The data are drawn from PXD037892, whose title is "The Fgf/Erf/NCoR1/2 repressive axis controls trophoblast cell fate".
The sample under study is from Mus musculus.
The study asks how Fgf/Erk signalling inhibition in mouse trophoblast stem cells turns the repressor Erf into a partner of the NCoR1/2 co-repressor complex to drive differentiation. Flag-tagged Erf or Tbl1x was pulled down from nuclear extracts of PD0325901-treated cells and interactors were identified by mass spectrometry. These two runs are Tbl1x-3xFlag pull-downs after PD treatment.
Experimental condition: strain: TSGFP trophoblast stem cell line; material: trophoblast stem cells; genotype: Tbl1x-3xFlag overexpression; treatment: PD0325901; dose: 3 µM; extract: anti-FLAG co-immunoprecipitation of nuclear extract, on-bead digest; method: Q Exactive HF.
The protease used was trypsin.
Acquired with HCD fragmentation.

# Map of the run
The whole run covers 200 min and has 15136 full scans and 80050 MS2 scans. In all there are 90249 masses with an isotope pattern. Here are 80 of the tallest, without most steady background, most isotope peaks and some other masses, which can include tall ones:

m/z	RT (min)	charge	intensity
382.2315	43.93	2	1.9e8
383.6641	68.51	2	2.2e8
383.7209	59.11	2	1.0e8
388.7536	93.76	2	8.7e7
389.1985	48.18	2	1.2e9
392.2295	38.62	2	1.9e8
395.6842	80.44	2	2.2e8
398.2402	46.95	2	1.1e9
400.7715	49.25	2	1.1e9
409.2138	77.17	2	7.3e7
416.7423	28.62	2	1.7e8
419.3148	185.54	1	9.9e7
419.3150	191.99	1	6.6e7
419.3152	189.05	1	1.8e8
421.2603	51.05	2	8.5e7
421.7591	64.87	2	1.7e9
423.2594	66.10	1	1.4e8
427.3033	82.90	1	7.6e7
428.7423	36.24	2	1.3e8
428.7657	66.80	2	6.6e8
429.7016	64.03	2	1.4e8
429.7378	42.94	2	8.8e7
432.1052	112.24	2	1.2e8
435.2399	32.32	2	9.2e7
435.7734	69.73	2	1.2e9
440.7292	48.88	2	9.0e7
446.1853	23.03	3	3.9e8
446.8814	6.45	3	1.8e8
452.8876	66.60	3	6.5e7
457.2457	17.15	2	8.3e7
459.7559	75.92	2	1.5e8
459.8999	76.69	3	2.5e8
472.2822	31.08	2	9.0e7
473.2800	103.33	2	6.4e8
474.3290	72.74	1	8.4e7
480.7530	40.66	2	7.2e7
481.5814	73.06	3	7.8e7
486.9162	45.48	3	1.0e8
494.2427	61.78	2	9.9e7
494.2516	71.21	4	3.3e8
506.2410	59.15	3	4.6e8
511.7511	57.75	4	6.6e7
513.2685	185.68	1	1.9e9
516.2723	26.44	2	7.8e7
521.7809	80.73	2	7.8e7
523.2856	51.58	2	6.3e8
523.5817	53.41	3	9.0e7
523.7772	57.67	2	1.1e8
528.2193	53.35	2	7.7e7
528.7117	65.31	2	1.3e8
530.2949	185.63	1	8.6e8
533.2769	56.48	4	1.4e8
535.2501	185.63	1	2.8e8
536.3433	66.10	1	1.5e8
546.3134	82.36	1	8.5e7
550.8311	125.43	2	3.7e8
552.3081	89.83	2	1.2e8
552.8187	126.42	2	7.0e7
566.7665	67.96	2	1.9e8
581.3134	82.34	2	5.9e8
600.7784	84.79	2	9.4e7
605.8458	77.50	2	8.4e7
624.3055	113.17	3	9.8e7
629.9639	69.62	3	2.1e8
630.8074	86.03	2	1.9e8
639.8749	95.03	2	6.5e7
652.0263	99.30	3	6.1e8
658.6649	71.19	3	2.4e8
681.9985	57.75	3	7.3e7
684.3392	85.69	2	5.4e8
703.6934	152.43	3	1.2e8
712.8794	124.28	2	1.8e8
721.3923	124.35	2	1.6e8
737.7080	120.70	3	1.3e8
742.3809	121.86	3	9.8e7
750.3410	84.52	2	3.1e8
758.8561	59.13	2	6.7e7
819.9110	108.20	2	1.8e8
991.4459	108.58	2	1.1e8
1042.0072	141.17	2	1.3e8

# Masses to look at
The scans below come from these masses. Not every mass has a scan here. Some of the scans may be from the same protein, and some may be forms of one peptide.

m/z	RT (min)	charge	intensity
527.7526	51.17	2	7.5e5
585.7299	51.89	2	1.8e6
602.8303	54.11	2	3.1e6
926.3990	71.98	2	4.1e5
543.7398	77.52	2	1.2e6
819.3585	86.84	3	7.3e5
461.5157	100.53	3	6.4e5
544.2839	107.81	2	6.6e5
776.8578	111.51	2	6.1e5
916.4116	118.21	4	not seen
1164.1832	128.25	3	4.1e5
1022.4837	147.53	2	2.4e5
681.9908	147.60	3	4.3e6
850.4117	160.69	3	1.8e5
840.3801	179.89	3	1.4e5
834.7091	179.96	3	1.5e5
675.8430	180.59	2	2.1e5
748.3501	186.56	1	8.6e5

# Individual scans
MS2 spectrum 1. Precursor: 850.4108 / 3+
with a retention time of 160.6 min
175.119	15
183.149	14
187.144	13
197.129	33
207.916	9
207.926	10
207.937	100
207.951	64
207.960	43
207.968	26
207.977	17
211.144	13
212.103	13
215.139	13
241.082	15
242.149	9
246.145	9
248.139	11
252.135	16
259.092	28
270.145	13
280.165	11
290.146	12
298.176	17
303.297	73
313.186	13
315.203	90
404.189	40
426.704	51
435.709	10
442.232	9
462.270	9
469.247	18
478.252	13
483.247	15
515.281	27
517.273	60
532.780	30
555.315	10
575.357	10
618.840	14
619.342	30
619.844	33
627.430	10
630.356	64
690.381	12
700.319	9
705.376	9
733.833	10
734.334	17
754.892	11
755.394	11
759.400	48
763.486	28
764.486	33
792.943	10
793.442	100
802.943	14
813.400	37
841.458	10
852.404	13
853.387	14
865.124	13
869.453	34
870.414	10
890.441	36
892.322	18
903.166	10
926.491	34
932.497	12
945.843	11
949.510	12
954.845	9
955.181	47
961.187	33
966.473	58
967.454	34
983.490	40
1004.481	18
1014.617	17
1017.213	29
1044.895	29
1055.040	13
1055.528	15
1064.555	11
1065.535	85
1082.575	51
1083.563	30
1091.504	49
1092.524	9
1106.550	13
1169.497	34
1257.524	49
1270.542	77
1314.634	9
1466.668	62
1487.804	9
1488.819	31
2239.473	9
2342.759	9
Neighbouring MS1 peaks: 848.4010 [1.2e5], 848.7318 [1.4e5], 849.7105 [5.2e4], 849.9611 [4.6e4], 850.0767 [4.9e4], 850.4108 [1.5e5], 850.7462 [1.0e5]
Peaks accounted for:
a2	248.139
y3-NH3	298.176
y3	315.203
b8-H2O 2+	426.704
b8 2+	435.709
y4	462.270
b9-H2O 2+	483.247
b10-H2O 2+	532.780
y5	575.357
y6	690.381
y13 2+	733.833
y13 2+ isotope	734.334
b7	813.400
b8-H2O	852.404
b8-NH3	853.387
b8	870.414
b9-NH3	966.473
y8	967.454
b9	983.490
b10-H2O	1064.555
b10-NH3	1065.535
b10	1082.575
y20-H2O 2+	1092.524
y10	1169.497
y11	1270.542
y13	1466.668
Call: QFASLEHGIVPVTSDC[+45.9877]QDLFPAK at M+1 [99%]

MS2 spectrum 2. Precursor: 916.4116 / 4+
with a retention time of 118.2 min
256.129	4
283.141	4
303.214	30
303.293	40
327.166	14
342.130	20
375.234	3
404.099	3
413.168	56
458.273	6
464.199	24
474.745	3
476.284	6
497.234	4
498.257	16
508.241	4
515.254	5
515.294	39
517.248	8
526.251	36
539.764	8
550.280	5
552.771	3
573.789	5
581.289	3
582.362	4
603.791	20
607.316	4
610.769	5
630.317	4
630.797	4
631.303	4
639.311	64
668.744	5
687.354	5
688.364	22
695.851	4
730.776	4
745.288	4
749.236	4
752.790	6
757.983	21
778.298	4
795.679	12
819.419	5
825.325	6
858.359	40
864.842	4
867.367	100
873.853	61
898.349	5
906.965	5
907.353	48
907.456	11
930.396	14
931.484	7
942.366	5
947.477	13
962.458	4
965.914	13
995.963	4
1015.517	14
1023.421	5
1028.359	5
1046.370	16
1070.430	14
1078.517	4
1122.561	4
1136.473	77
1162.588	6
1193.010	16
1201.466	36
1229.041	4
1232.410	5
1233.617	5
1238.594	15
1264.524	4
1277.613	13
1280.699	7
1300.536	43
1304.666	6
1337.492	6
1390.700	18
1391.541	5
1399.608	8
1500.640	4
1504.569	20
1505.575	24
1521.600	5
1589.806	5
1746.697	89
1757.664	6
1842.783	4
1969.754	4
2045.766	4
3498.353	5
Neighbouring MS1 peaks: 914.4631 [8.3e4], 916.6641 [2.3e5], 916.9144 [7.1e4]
Peaks accounted for:
y2	303.214
PED internal	342.130
PEDA internal	413.168
y4	515.294
PEDAI internal	526.251
b10 2+	539.764
b5	550.280
b11 2+	603.791
y5	630.317
b12-NH3 2+	630.797
b12-NH3 2+ isotope	631.303
b12 2+	639.311
b13 2+	695.851
y20 3+	757.983
y21 3+	795.679
b8	819.419
y14 2+	825.325
y15-H2O 2+	864.842
y15 2+	873.853
y16 2+	930.396
b9	947.477
y17 2+	965.914
y18 2+	1023.421
b10	1078.517
y20 2+	1136.473
y21 2+	1193.010
b12	1277.613
b13	1390.700
y15	1746.697
Call: MLPHAP[+15.9949]GVQMQAIPEDAIPEESGDEDEEDPDKR at M+1 [95%]

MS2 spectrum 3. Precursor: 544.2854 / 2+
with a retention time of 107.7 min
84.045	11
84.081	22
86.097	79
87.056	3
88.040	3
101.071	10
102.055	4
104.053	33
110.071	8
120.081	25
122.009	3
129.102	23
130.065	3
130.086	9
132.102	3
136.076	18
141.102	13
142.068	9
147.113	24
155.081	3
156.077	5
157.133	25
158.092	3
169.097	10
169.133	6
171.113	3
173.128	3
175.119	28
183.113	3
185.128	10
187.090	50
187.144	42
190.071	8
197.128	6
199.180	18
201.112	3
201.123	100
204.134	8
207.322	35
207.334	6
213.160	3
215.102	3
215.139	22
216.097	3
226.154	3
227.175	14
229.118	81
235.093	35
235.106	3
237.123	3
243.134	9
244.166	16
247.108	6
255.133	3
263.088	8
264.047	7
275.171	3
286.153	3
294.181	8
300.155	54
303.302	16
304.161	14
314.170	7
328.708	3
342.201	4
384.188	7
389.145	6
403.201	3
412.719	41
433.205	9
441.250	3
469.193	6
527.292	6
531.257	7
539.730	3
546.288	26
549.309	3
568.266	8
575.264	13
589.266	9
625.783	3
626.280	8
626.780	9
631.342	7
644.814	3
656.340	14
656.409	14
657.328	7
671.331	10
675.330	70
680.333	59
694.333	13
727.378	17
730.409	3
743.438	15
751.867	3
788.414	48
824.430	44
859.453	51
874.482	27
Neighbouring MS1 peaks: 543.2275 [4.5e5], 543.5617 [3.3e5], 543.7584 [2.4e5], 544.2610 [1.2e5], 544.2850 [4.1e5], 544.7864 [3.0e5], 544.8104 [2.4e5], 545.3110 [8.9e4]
Peaks accounted for:
immonium E-H2O	84.045
immonium L/I	86.097
a1	88.040
immonium E	102.055
y1-NH3	158.092
y1	175.119
a2	201.123
b2	229.118
y2-H2O	286.153
b3	300.155
y2	304.161
AIE internal	314.170
y3	433.205
y4	546.288
y5	675.330
y6	788.414
y7	859.453
Call: DLAIEIEER [99%]

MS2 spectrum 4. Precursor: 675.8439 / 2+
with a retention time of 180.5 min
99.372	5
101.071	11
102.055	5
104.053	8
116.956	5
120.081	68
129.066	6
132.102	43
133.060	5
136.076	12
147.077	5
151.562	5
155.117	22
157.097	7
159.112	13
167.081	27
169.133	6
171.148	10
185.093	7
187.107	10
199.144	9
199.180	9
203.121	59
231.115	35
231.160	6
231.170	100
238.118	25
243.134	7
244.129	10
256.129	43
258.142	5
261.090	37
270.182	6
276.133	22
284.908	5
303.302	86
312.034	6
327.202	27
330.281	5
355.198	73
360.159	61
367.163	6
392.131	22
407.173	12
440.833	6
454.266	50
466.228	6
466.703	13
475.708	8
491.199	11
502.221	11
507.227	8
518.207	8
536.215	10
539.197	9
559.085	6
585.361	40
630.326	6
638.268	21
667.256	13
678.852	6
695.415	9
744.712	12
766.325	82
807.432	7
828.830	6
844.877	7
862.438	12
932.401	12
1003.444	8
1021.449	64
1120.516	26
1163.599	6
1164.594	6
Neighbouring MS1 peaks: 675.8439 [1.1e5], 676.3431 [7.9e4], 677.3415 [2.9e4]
Peaks accounted for:
immonium Q	101.071
immonium E	102.055
immonium M	104.053
immonium F	120.081
y1	132.102
PS-CO internal	157.097
PS-H2O internal	167.081
VV-CO internal	171.148
PS internal	185.093
VV internal	199.144
a2	203.121
b2	231.115
y2	231.170
PSA-H2O internal	238.118
PSA internal	256.129
ME internal	261.090
AVV internal	270.182
FQ internal	276.133
PSAV internal	355.198
b3	360.159
MEM internal	392.131
MFQ internal	407.173
PSAVV internal	454.266
b4	491.199
EMFQ internal	536.215
MEMF internal	539.197
y6	585.361
b5	638.268
y7-H2O	695.415
b6	766.325
b8-H2O	932.401
b9-H2O	1003.444
b9	1021.449
b10	1120.516
Call: VMEMFQPSAVVL [99%]

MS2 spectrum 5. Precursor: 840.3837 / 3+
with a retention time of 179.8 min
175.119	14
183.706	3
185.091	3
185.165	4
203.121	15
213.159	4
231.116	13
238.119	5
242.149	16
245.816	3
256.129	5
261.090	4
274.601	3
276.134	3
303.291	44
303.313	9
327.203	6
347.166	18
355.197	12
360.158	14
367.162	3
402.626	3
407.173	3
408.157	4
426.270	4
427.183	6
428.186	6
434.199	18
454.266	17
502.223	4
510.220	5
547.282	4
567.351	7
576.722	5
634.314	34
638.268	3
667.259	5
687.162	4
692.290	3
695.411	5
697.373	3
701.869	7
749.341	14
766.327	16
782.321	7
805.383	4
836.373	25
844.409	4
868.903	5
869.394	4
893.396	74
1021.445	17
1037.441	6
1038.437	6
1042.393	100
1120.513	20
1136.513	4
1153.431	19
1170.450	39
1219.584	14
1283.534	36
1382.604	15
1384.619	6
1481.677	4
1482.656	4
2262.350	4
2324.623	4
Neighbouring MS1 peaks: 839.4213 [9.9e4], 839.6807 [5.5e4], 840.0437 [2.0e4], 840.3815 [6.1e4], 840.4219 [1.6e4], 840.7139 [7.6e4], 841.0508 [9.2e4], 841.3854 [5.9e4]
Peaks accounted for:
y1	175.119
PS internal	185.091
VL-CO internal	185.165
a2	203.121
VL internal	213.159
b2	231.116
PSA-H2O internal	238.119
LQ internal	242.149
PSA internal	256.129
ME internal	261.090
FQ internal	276.134
y3	347.166
PSAV internal	355.197
b3	360.158
y4	434.199
PSAVV internal	454.266
y5	547.282
PSAVVL internal	567.351
y11-H2O 2+	576.722
y6	634.314
y7	749.341
b6	782.321
y8	836.373
y17 2+	868.903
y9	893.396
b9	1037.441
b9 isotope	1038.437
y10	1042.393
b10	1136.513
y11-NH3	1153.431
y11	1170.450
y12	1283.534
y13	1382.604
y14	1481.677
Call: VMEM[+15.9949]FQPSAVVLQC[+45.9877]GSDSLSGDR at M+1 [80%] or VMEMFQP[+15.9949]SAVVLQC[+45.9877]GSDSLSGDR at M+1 [10%]
Localization is not certain.

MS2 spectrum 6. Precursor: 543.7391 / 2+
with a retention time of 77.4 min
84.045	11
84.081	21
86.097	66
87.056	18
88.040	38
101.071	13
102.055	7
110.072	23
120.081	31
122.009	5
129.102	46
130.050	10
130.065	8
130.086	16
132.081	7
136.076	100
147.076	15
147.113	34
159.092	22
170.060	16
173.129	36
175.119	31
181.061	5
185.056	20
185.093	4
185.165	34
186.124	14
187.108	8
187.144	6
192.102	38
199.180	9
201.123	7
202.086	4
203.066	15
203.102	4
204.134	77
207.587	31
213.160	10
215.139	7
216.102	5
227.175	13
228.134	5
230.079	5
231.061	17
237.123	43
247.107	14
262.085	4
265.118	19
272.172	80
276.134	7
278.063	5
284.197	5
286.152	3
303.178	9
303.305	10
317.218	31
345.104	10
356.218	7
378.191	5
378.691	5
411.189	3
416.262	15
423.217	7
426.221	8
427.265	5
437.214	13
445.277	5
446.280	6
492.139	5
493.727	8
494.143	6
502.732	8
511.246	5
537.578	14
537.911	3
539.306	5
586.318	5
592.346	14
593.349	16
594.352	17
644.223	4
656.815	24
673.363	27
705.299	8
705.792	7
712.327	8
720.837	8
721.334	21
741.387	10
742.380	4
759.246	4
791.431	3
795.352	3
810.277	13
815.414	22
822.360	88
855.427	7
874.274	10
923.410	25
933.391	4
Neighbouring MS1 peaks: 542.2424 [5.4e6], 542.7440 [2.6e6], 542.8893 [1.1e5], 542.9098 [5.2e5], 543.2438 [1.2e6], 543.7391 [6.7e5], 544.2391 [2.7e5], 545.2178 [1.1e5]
Peaks accounted for:
immonium E-H2O	84.045
immonium L/I	86.097
immonium Q	101.071
immonium E	102.055
immonium Y	136.076
y1	175.119
a2	237.123
b2-H2O	247.107
b2	265.118
y2-NH3	286.152
y2	303.178
y3	416.262
y5	673.363
y6	822.360
y7	923.410
Call: YTC[+45.9877]QELQR [98%]

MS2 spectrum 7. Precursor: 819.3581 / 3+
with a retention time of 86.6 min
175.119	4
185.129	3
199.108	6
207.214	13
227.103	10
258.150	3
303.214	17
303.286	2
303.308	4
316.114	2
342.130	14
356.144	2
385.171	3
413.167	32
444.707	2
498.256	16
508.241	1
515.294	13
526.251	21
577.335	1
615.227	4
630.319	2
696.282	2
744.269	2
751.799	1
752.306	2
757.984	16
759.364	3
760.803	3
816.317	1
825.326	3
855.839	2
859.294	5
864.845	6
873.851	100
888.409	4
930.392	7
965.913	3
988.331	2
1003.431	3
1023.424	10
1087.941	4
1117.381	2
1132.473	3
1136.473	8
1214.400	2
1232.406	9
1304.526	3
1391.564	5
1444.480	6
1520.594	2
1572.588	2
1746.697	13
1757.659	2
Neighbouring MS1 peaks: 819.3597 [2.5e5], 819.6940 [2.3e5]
Peaks accounted for:
y1	175.119
b2	185.129
PE-CO internal	199.108
PE internal	227.103
y4 2+	258.150
y2	303.214
EDA internal	316.114
PED internal	342.130
PEE internal	356.144
PEDA internal	413.167
y7 2+	444.707
a5	498.256
b5-H2O	508.241
y4	515.294
b5	526.251
PEESGD internal	615.227
y5	630.319
y12 2+	696.282
y13-H2O 2+	751.799
y13-H2O 2+ isotope	752.306
y20 3+	757.984
y6	759.364
y13 2+	760.803
y14-H2O 2+	816.317
y14 2+	825.326
y15-H2O 2+	864.845
y15 2+	873.851
y7	888.409
y16 2+	930.392
y17 2+	965.913
y8	1003.431
y18 2+	1023.424
y19 2+	1087.941
y9	1132.473
y20 2+	1136.473
y11	1304.526
y12	1391.564
y13	1520.594
y15	1746.697
Call: AIPEDAIPEESGDEDEEDPDKR [99%]

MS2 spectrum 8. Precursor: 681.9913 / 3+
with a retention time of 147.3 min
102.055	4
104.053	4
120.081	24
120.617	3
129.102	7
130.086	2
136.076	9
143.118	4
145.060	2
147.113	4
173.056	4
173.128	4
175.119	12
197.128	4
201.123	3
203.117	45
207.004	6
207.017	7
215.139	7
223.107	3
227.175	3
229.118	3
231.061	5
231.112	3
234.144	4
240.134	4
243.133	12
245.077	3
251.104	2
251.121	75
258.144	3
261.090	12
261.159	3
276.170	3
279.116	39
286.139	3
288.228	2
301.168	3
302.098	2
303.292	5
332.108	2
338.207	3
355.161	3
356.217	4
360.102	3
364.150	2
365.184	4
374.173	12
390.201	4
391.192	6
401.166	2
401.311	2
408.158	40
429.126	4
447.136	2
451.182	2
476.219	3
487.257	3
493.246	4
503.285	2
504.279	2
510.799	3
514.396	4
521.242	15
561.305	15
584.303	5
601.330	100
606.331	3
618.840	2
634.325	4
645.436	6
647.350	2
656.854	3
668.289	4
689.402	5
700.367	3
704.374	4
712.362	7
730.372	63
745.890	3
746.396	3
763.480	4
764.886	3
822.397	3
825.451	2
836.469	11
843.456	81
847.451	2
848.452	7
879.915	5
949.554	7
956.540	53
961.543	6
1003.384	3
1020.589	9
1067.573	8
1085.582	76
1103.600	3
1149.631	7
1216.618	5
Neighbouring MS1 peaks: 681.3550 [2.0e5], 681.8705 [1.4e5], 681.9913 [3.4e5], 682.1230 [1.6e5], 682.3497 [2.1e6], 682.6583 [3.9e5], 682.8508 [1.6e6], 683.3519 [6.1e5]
Peaks accounted for:
immonium E	102.055
immonium M	104.053
immonium F	120.081
y1-H2O	129.102
y1-NH3	130.086
immonium Y	136.076
a2	145.060
y1	147.113
b2	173.056
y2	234.144
a3	258.144
b3	286.139
y3	365.184
b4	401.166
y9 2+	510.799
y5	561.305
y11 2+	656.854
y6	689.402
y12 2+	700.367
y13 2+	764.886
y14 2+	822.397
y7	836.469
y15 2+	879.915
y8	949.554
y9	1020.589
y10	1149.631
Call: DGIDDESYEAIFKPVMSK [90%]
Likely also present: FMELLEPLSER, 2+, precursor 682.35. Ions: y1 175.119, b2 279.116, y3 391.192, b3 408.158, y4 504.279, b4 521.242, y5 601.330, b5 634.325, y6 730.372, y7 843.456, y8 956.540, y9 1085.582, y10 1216.618

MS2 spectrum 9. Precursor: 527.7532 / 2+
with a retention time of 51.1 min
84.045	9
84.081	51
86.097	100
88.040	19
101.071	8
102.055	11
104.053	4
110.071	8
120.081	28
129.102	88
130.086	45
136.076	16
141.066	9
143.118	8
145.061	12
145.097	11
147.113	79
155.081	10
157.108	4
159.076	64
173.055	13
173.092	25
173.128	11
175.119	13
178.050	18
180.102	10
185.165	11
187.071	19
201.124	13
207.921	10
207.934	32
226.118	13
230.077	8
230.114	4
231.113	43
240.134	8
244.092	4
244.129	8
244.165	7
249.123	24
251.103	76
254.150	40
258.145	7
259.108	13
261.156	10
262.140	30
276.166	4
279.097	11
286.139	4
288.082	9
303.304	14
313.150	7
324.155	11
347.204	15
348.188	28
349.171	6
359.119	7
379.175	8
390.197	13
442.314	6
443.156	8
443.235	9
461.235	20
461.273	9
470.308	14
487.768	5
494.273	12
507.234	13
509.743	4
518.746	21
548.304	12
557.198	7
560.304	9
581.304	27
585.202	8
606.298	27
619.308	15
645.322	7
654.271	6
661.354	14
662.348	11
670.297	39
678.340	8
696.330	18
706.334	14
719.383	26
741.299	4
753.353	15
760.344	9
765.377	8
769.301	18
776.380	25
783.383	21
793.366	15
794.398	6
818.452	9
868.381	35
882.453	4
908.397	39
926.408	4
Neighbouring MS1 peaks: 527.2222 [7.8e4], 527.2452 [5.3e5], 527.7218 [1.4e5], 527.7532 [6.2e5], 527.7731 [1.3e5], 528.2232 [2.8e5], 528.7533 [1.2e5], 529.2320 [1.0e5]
Peaks accounted for:
immonium K-NH3	84.081
immonium L/I	86.097
immonium D	88.040
y1-H2O	129.102
y1-NH3	130.086
y1	147.113
y2-H2O	244.129
y2	262.140
y3	349.171
a4	442.314
b4	470.308
p-H2O 2+	518.746
y5	585.202
b5	619.308
a6	678.340
b6	706.334
a7	765.377
b7	793.366
b8	908.397
Call: RISIC[+45.9877]SSDK [99%]

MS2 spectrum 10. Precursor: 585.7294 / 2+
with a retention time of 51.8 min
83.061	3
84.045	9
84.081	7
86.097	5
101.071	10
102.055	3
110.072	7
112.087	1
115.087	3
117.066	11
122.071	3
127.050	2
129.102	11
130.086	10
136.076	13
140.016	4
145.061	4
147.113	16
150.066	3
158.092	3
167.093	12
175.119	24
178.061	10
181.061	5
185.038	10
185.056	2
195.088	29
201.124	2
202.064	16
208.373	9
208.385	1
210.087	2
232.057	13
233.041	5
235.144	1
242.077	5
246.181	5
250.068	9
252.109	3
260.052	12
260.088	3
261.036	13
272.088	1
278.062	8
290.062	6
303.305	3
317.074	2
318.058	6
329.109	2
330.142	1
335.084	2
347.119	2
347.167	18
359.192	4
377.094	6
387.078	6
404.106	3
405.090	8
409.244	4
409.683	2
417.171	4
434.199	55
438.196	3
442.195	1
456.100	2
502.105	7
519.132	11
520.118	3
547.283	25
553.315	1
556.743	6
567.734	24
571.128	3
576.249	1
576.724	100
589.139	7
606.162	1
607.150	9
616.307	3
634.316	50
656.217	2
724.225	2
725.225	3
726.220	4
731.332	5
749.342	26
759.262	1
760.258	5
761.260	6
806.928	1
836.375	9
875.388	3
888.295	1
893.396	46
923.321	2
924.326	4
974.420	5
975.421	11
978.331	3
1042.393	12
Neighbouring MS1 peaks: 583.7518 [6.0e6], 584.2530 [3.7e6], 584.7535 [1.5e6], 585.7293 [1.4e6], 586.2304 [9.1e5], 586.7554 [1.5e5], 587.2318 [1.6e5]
Peaks accounted for:
immonium Q-NH3	84.045
immonium L/I	86.097
a1	101.071
immonium R-NH3	112.087
GS-CO internal	117.066
GS-H2O internal	127.050
GS internal	145.061
y1-NH3	158.092
y1	175.119
SL internal	201.124
GSD-H2O internal	242.077
a2	250.068
b2-H2O	260.052
GSD internal	260.088
b2-NH3	261.036
b2	278.062
b3-H2O	317.074
b3-NH3	318.058
y3-NH3	330.142
b3	335.084
GSDS internal	347.119
y3	347.167
b4-H2O	404.106
b4-NH3	405.090
y8-H2O 2+	409.683
y4-NH3	417.171
y4	434.199
y9-H2O 2+	438.196
b5-H2O	519.132
b5-NH3	520.118
y5	547.283
p-H2O 2+	576.724
b6-H2O	606.162
b6-NH3	607.150
y6-H2O	616.307
y6	634.316
y7-H2O	731.332
y7	749.342
y8	836.375
y9-H2O	875.388
y9	893.396
b10-H2O	978.331
y10	1042.393
Call: QC[+45.9877]GSDSLSGDR [99%]

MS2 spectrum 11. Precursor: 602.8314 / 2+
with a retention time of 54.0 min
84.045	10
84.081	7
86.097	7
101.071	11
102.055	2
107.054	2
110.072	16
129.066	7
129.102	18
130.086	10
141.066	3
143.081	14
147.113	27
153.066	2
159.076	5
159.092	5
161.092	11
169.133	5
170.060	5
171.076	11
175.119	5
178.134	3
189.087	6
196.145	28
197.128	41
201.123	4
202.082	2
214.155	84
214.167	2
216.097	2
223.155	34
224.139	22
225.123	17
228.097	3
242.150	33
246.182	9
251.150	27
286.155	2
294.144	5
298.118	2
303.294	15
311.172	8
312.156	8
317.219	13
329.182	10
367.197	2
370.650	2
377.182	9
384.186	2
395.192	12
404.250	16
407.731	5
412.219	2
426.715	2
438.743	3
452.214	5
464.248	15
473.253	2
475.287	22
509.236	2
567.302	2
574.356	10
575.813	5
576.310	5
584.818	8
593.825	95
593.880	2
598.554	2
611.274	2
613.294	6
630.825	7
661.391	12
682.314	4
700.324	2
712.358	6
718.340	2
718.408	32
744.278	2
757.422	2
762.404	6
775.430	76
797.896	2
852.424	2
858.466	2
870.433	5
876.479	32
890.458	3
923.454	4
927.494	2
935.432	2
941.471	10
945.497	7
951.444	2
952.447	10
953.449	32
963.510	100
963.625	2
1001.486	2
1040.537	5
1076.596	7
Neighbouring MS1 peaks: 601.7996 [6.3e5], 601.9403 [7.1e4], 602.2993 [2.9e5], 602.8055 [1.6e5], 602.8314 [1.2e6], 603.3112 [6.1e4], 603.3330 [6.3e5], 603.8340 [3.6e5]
Peaks accounted for:
immonium Q-NH3	84.045
immonium K-NH3	84.081
immonium L/I	86.097
a1	101.071
y1-H2O	129.102
y1-NH3	130.086
TG-H2O internal	141.066
y1	147.113
TG internal	159.076
ST-CO internal	161.092
ST-H2O internal	171.076
ST internal	189.087
LS internal	201.123
GGS internal	202.082
a2	214.155
TGG internal	216.097
b2-H2O	224.139
b2-NH3	225.123
b2	242.150
y2	246.182
b3-H2O	311.172
b3-NH3	312.156
y3	317.219
b3	329.182
y4	404.250
b4-H2O	412.219
y10 2+	438.743
y11-H2O 2+	473.253
y5	475.287
y6	574.356
p-H2O 2+	593.825
b7-H2O	613.294
y7	661.391
b8-H2O	712.358
y8	718.408
y9-H2O	757.422
y9	775.430
y10-H2O	858.466
b10-H2O	870.433
y10	876.479
b11-H2O	941.471
y11-H2O	945.497
y11	963.510
b12-H2O	1040.537
y12	1076.596
Call: QLSTGGSVASAVK [99%]

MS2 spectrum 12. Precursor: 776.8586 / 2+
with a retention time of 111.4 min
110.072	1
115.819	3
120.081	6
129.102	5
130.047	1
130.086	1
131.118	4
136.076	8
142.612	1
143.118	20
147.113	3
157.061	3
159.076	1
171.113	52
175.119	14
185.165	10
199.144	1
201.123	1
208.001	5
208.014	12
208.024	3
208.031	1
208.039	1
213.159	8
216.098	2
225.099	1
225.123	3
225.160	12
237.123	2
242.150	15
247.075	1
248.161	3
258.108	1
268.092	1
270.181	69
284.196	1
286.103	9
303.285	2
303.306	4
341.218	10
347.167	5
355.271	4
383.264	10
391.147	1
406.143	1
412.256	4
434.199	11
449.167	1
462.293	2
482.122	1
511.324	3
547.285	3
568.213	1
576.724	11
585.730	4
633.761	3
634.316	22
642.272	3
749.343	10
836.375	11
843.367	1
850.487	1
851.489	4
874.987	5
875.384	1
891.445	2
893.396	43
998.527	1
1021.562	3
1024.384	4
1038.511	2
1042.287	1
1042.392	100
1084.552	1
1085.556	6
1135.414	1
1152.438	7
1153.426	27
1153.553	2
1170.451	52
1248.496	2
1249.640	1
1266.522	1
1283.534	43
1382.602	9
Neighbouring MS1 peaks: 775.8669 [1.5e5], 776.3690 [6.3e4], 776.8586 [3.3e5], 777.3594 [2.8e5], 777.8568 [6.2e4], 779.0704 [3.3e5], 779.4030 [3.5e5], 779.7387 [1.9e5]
Against scan 10, this peptide measures about 382.26 Da heavier. The peaks in common include scan 10's y3, y4, y5, y6, y7, y8, y9 and y10.
Peaks accounted for:
a2	143.118
b2	171.113
y1	175.119
VL-CO internal	185.165
VV internal	199.144
SL internal	201.123
VL internal	213.159
LQ internal	242.150
b3	270.181
VLQ internal	341.218
y3	347.167
a4	355.271
b4	383.264
LQC[+45.9877] internal	391.147
y4	434.199
b5	511.324
y5	547.285
y11-H2O 2+	576.724
y11 2+	585.730
y12-NH3 2+	633.761
y6	634.316
y12 2+	642.272
y7	749.343
y8	836.375
y9-H2O	875.384
y9	893.396
y10-H2O	1024.384
y10	1042.392
y11-H2O	1152.438
y11-NH3	1153.426
y11	1170.451
y12	1283.534
y13	1382.602
Call: AVVLQC[+45.9877]GSDSLSGDR [99%]

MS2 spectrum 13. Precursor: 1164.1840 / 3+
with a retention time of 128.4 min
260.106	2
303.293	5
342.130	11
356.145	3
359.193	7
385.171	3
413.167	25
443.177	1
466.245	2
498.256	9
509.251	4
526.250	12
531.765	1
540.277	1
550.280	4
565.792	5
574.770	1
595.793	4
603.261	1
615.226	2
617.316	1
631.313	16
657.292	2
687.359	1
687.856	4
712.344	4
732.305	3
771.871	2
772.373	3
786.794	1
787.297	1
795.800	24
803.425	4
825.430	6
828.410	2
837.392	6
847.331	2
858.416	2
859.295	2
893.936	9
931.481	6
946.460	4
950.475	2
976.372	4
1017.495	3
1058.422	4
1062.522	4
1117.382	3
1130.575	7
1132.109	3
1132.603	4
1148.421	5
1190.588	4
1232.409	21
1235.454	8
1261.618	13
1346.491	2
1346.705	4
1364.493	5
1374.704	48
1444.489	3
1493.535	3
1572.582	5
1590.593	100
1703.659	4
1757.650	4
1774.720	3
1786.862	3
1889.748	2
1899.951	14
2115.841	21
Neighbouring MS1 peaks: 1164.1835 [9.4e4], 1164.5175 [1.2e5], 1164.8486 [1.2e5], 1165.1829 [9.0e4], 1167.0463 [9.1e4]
Peaks accounted for:
QM internal	260.106
PED internal	342.130
PEE internal	356.145
y3	359.193
PEDA internal	413.167
PEES internal	443.177
b9 2+	466.245
PEDAI internal	526.250
b10 2+	531.765
b5	550.280
b11 2+	595.793
y5	603.261
PEESGD internal	615.226
b12 2+	631.313
b13 2+	687.856
y6	732.305
y14-H2O 2+	786.794
y14-H2O 2+ isotope	787.297
y14 2+	795.800
b8	803.425
y7	847.331
b16 2+	858.416
b17 2+	893.936
b9	931.481
b18 2+	950.475
y8	976.372
y19 2+	1058.422
b10	1062.522
y10	1148.421
b11	1190.588
y11	1235.454
b12	1261.618
y12-H2O	1346.491
a13	1346.705
y12	1364.493
b13	1374.704
y13	1493.535
y14-H2O	1572.582
y14	1590.593
y16	1774.720
b17	1786.862
y17	1889.748
b18	1899.951
y19	2115.841
Call: MLPHAPGVQMQAIPEDAIPEESGDEDEEDPDK at M+1 [99%]

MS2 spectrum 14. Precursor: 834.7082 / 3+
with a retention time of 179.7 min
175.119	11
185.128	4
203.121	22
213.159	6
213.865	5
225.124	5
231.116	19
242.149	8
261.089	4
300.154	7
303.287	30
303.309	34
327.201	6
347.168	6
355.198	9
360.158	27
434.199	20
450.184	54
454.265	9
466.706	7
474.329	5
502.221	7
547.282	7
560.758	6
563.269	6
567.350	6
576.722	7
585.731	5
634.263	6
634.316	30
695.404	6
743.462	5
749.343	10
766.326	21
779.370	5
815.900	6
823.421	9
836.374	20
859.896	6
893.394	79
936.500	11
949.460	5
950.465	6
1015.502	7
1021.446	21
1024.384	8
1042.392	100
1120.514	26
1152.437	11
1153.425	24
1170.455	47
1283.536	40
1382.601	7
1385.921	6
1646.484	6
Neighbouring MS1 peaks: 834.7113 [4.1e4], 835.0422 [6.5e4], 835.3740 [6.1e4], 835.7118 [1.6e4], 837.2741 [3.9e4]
Relative to scan 12, this peptide measures about 949.40 Da heavier. Recurring here: that scan's y7, y8, y9, y10, y11, y11 2+, y12 and y13. Shifted by that mass: that scan's b2 to 1120.514 (b10 here).
Peaks accounted for:
y1	175.119
a2	203.121
VL internal	213.159
b2	231.116
LQ internal	242.149
ME internal	261.089
y3	347.168
PSAV internal	355.198
b3	360.158
y4	434.199
PSAVV internal	454.265
y5	547.282
PSAVVL internal	567.350
y11-H2O 2+	576.722
y11 2+	585.731
y6	634.316
y7	749.343
b6	766.326
y8	836.374
y17-H2O 2+	859.896
y9	893.394
b9	1021.446
y10-H2O	1024.384
y10	1042.392
b10	1120.514
y11-H2O	1152.437
y11-NH3	1153.425
y11	1170.455
y12	1283.536
y13	1382.601
Call: VMEMFQPSAVVLQC[+45.9877]GSDSLSGDR [99%]

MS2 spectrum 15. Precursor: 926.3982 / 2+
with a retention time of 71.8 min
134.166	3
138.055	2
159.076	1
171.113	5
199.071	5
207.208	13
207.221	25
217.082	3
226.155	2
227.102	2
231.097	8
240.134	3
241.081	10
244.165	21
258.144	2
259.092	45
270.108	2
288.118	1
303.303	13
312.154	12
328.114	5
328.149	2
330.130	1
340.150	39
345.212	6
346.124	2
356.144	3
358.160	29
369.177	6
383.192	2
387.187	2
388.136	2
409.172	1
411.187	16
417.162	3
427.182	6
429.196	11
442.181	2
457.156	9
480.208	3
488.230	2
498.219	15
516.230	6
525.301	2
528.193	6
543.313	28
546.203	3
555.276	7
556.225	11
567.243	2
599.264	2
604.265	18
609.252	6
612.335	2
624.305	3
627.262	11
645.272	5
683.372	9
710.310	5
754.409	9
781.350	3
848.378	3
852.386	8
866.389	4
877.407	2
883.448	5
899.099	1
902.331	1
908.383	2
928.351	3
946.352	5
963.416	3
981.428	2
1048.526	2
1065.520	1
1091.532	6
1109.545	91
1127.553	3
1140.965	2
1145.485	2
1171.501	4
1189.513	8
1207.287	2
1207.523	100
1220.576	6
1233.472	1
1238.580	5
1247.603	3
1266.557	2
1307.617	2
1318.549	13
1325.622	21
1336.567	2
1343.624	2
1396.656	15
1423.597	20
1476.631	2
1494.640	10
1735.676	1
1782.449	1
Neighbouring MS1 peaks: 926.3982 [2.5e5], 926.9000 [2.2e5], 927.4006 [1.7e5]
Peaks accounted for: no ion series assigned
Call: unassigned

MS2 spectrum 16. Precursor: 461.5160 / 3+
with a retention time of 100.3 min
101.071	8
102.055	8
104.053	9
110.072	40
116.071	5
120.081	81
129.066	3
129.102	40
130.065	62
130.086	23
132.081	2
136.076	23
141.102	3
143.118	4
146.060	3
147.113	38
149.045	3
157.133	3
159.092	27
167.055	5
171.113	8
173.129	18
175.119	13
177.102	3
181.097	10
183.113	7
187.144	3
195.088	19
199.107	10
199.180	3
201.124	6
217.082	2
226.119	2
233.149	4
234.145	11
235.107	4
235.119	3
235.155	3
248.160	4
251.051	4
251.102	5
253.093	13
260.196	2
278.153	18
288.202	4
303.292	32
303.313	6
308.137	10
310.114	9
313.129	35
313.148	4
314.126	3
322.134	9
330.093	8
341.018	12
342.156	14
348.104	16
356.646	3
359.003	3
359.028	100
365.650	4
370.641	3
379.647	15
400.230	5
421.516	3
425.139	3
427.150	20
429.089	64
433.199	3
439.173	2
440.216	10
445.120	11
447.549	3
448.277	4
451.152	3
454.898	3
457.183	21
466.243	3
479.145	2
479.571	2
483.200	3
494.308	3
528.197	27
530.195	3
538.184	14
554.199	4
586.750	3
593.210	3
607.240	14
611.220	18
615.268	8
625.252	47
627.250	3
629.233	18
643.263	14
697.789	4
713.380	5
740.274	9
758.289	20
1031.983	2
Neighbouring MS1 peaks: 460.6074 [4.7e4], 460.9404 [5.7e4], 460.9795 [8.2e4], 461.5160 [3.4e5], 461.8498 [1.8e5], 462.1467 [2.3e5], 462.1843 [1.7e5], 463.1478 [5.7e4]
Peaks accounted for:
immonium M	104.053
immonium H	110.072
immonium F	120.081
y1-H2O	129.102
y1-NH3	130.086
y1	147.113
immonium W	159.092
a2	177.102
y2	278.153
GHD internal	310.114
y5 2+	313.129
b5 2+	322.134
PTC[+45.9877]-H2O internal	330.093
b3	342.156
PTC[+45.9877] internal	348.104
y6 2+	370.641
b6 2+	379.647
y3	427.150
b4-H2O	439.173
b4	457.183
PTC[+45.9877]M internal	479.145
y4	528.197
HDWD internal	554.199
y5-H2O	607.240
a5	615.268
y5	625.252
b5	643.263
y6	740.274
b6	758.289
Call: FGHDWDPTC[+45.9877]MK [99%]

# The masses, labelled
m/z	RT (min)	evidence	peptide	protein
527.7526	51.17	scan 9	RISIC[+45.9877]SSDK	Hdac1
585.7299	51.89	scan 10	QC[+45.9877]GSDSLSGDR	Hdac1
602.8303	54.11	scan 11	QLSTGGSVASAVK	Hdac1
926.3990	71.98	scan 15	unlabelled	-
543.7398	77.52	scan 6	YTC[+45.9877]QELQR	Thoc5
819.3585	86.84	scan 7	AIPEDAIPEESGDEDEEDPDKR	Hdac1
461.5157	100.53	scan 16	FGHDWDPTC[+45.9877]MK	Txnl4a
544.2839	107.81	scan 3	DLAIEIEER	a variant or close relative of Thoc5
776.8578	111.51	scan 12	AVVLQC[+45.9877]GSDSLSGDR	Hdac1
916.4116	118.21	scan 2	MLPHAP[+15.9949]GVQMQAIPEDAIPEESGDEDEEDPDKR at M+1	Hdac1
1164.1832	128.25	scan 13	MLPHAPGVQMQAIPEDAIPEESGDEDEEDPDK at M+1	Hdac1
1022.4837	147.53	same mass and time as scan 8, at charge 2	DGIDDESYEAIFKPVMSK	Hdac1
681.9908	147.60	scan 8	DGIDDESYEAIFKPVMSK	Hdac1
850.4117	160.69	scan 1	QFASLEHGIVPVTSDC[+45.9877]QDLFPAK at M+1	Thoc5
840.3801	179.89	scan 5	VMEM[+15.9949]FQPSAVVLQC[+45.9877]GSDSLSGDR at M+1 (site uncertain)	Hdac1
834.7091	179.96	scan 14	VMEMFQPSAVVLQC[+45.9877]GSDSLSGDR	Hdac1
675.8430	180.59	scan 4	VMEMFQPSAVVL	Hdac1
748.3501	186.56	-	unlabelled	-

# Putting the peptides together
- Scans 1, 3 and 6: 3 peptides of THO complex subunit 5 homolog (Thoc5, Q8BKT7) or of its close relatives.
- Scans 2, 4, 5, 7, 8, 9, 10, 11, 12, 13 and 14: 10 peptides of Histone deacetylase 1 (Hdac1, O09106). These scans cover residues 111-123, 230-270 and 372-412 of its 482 residues.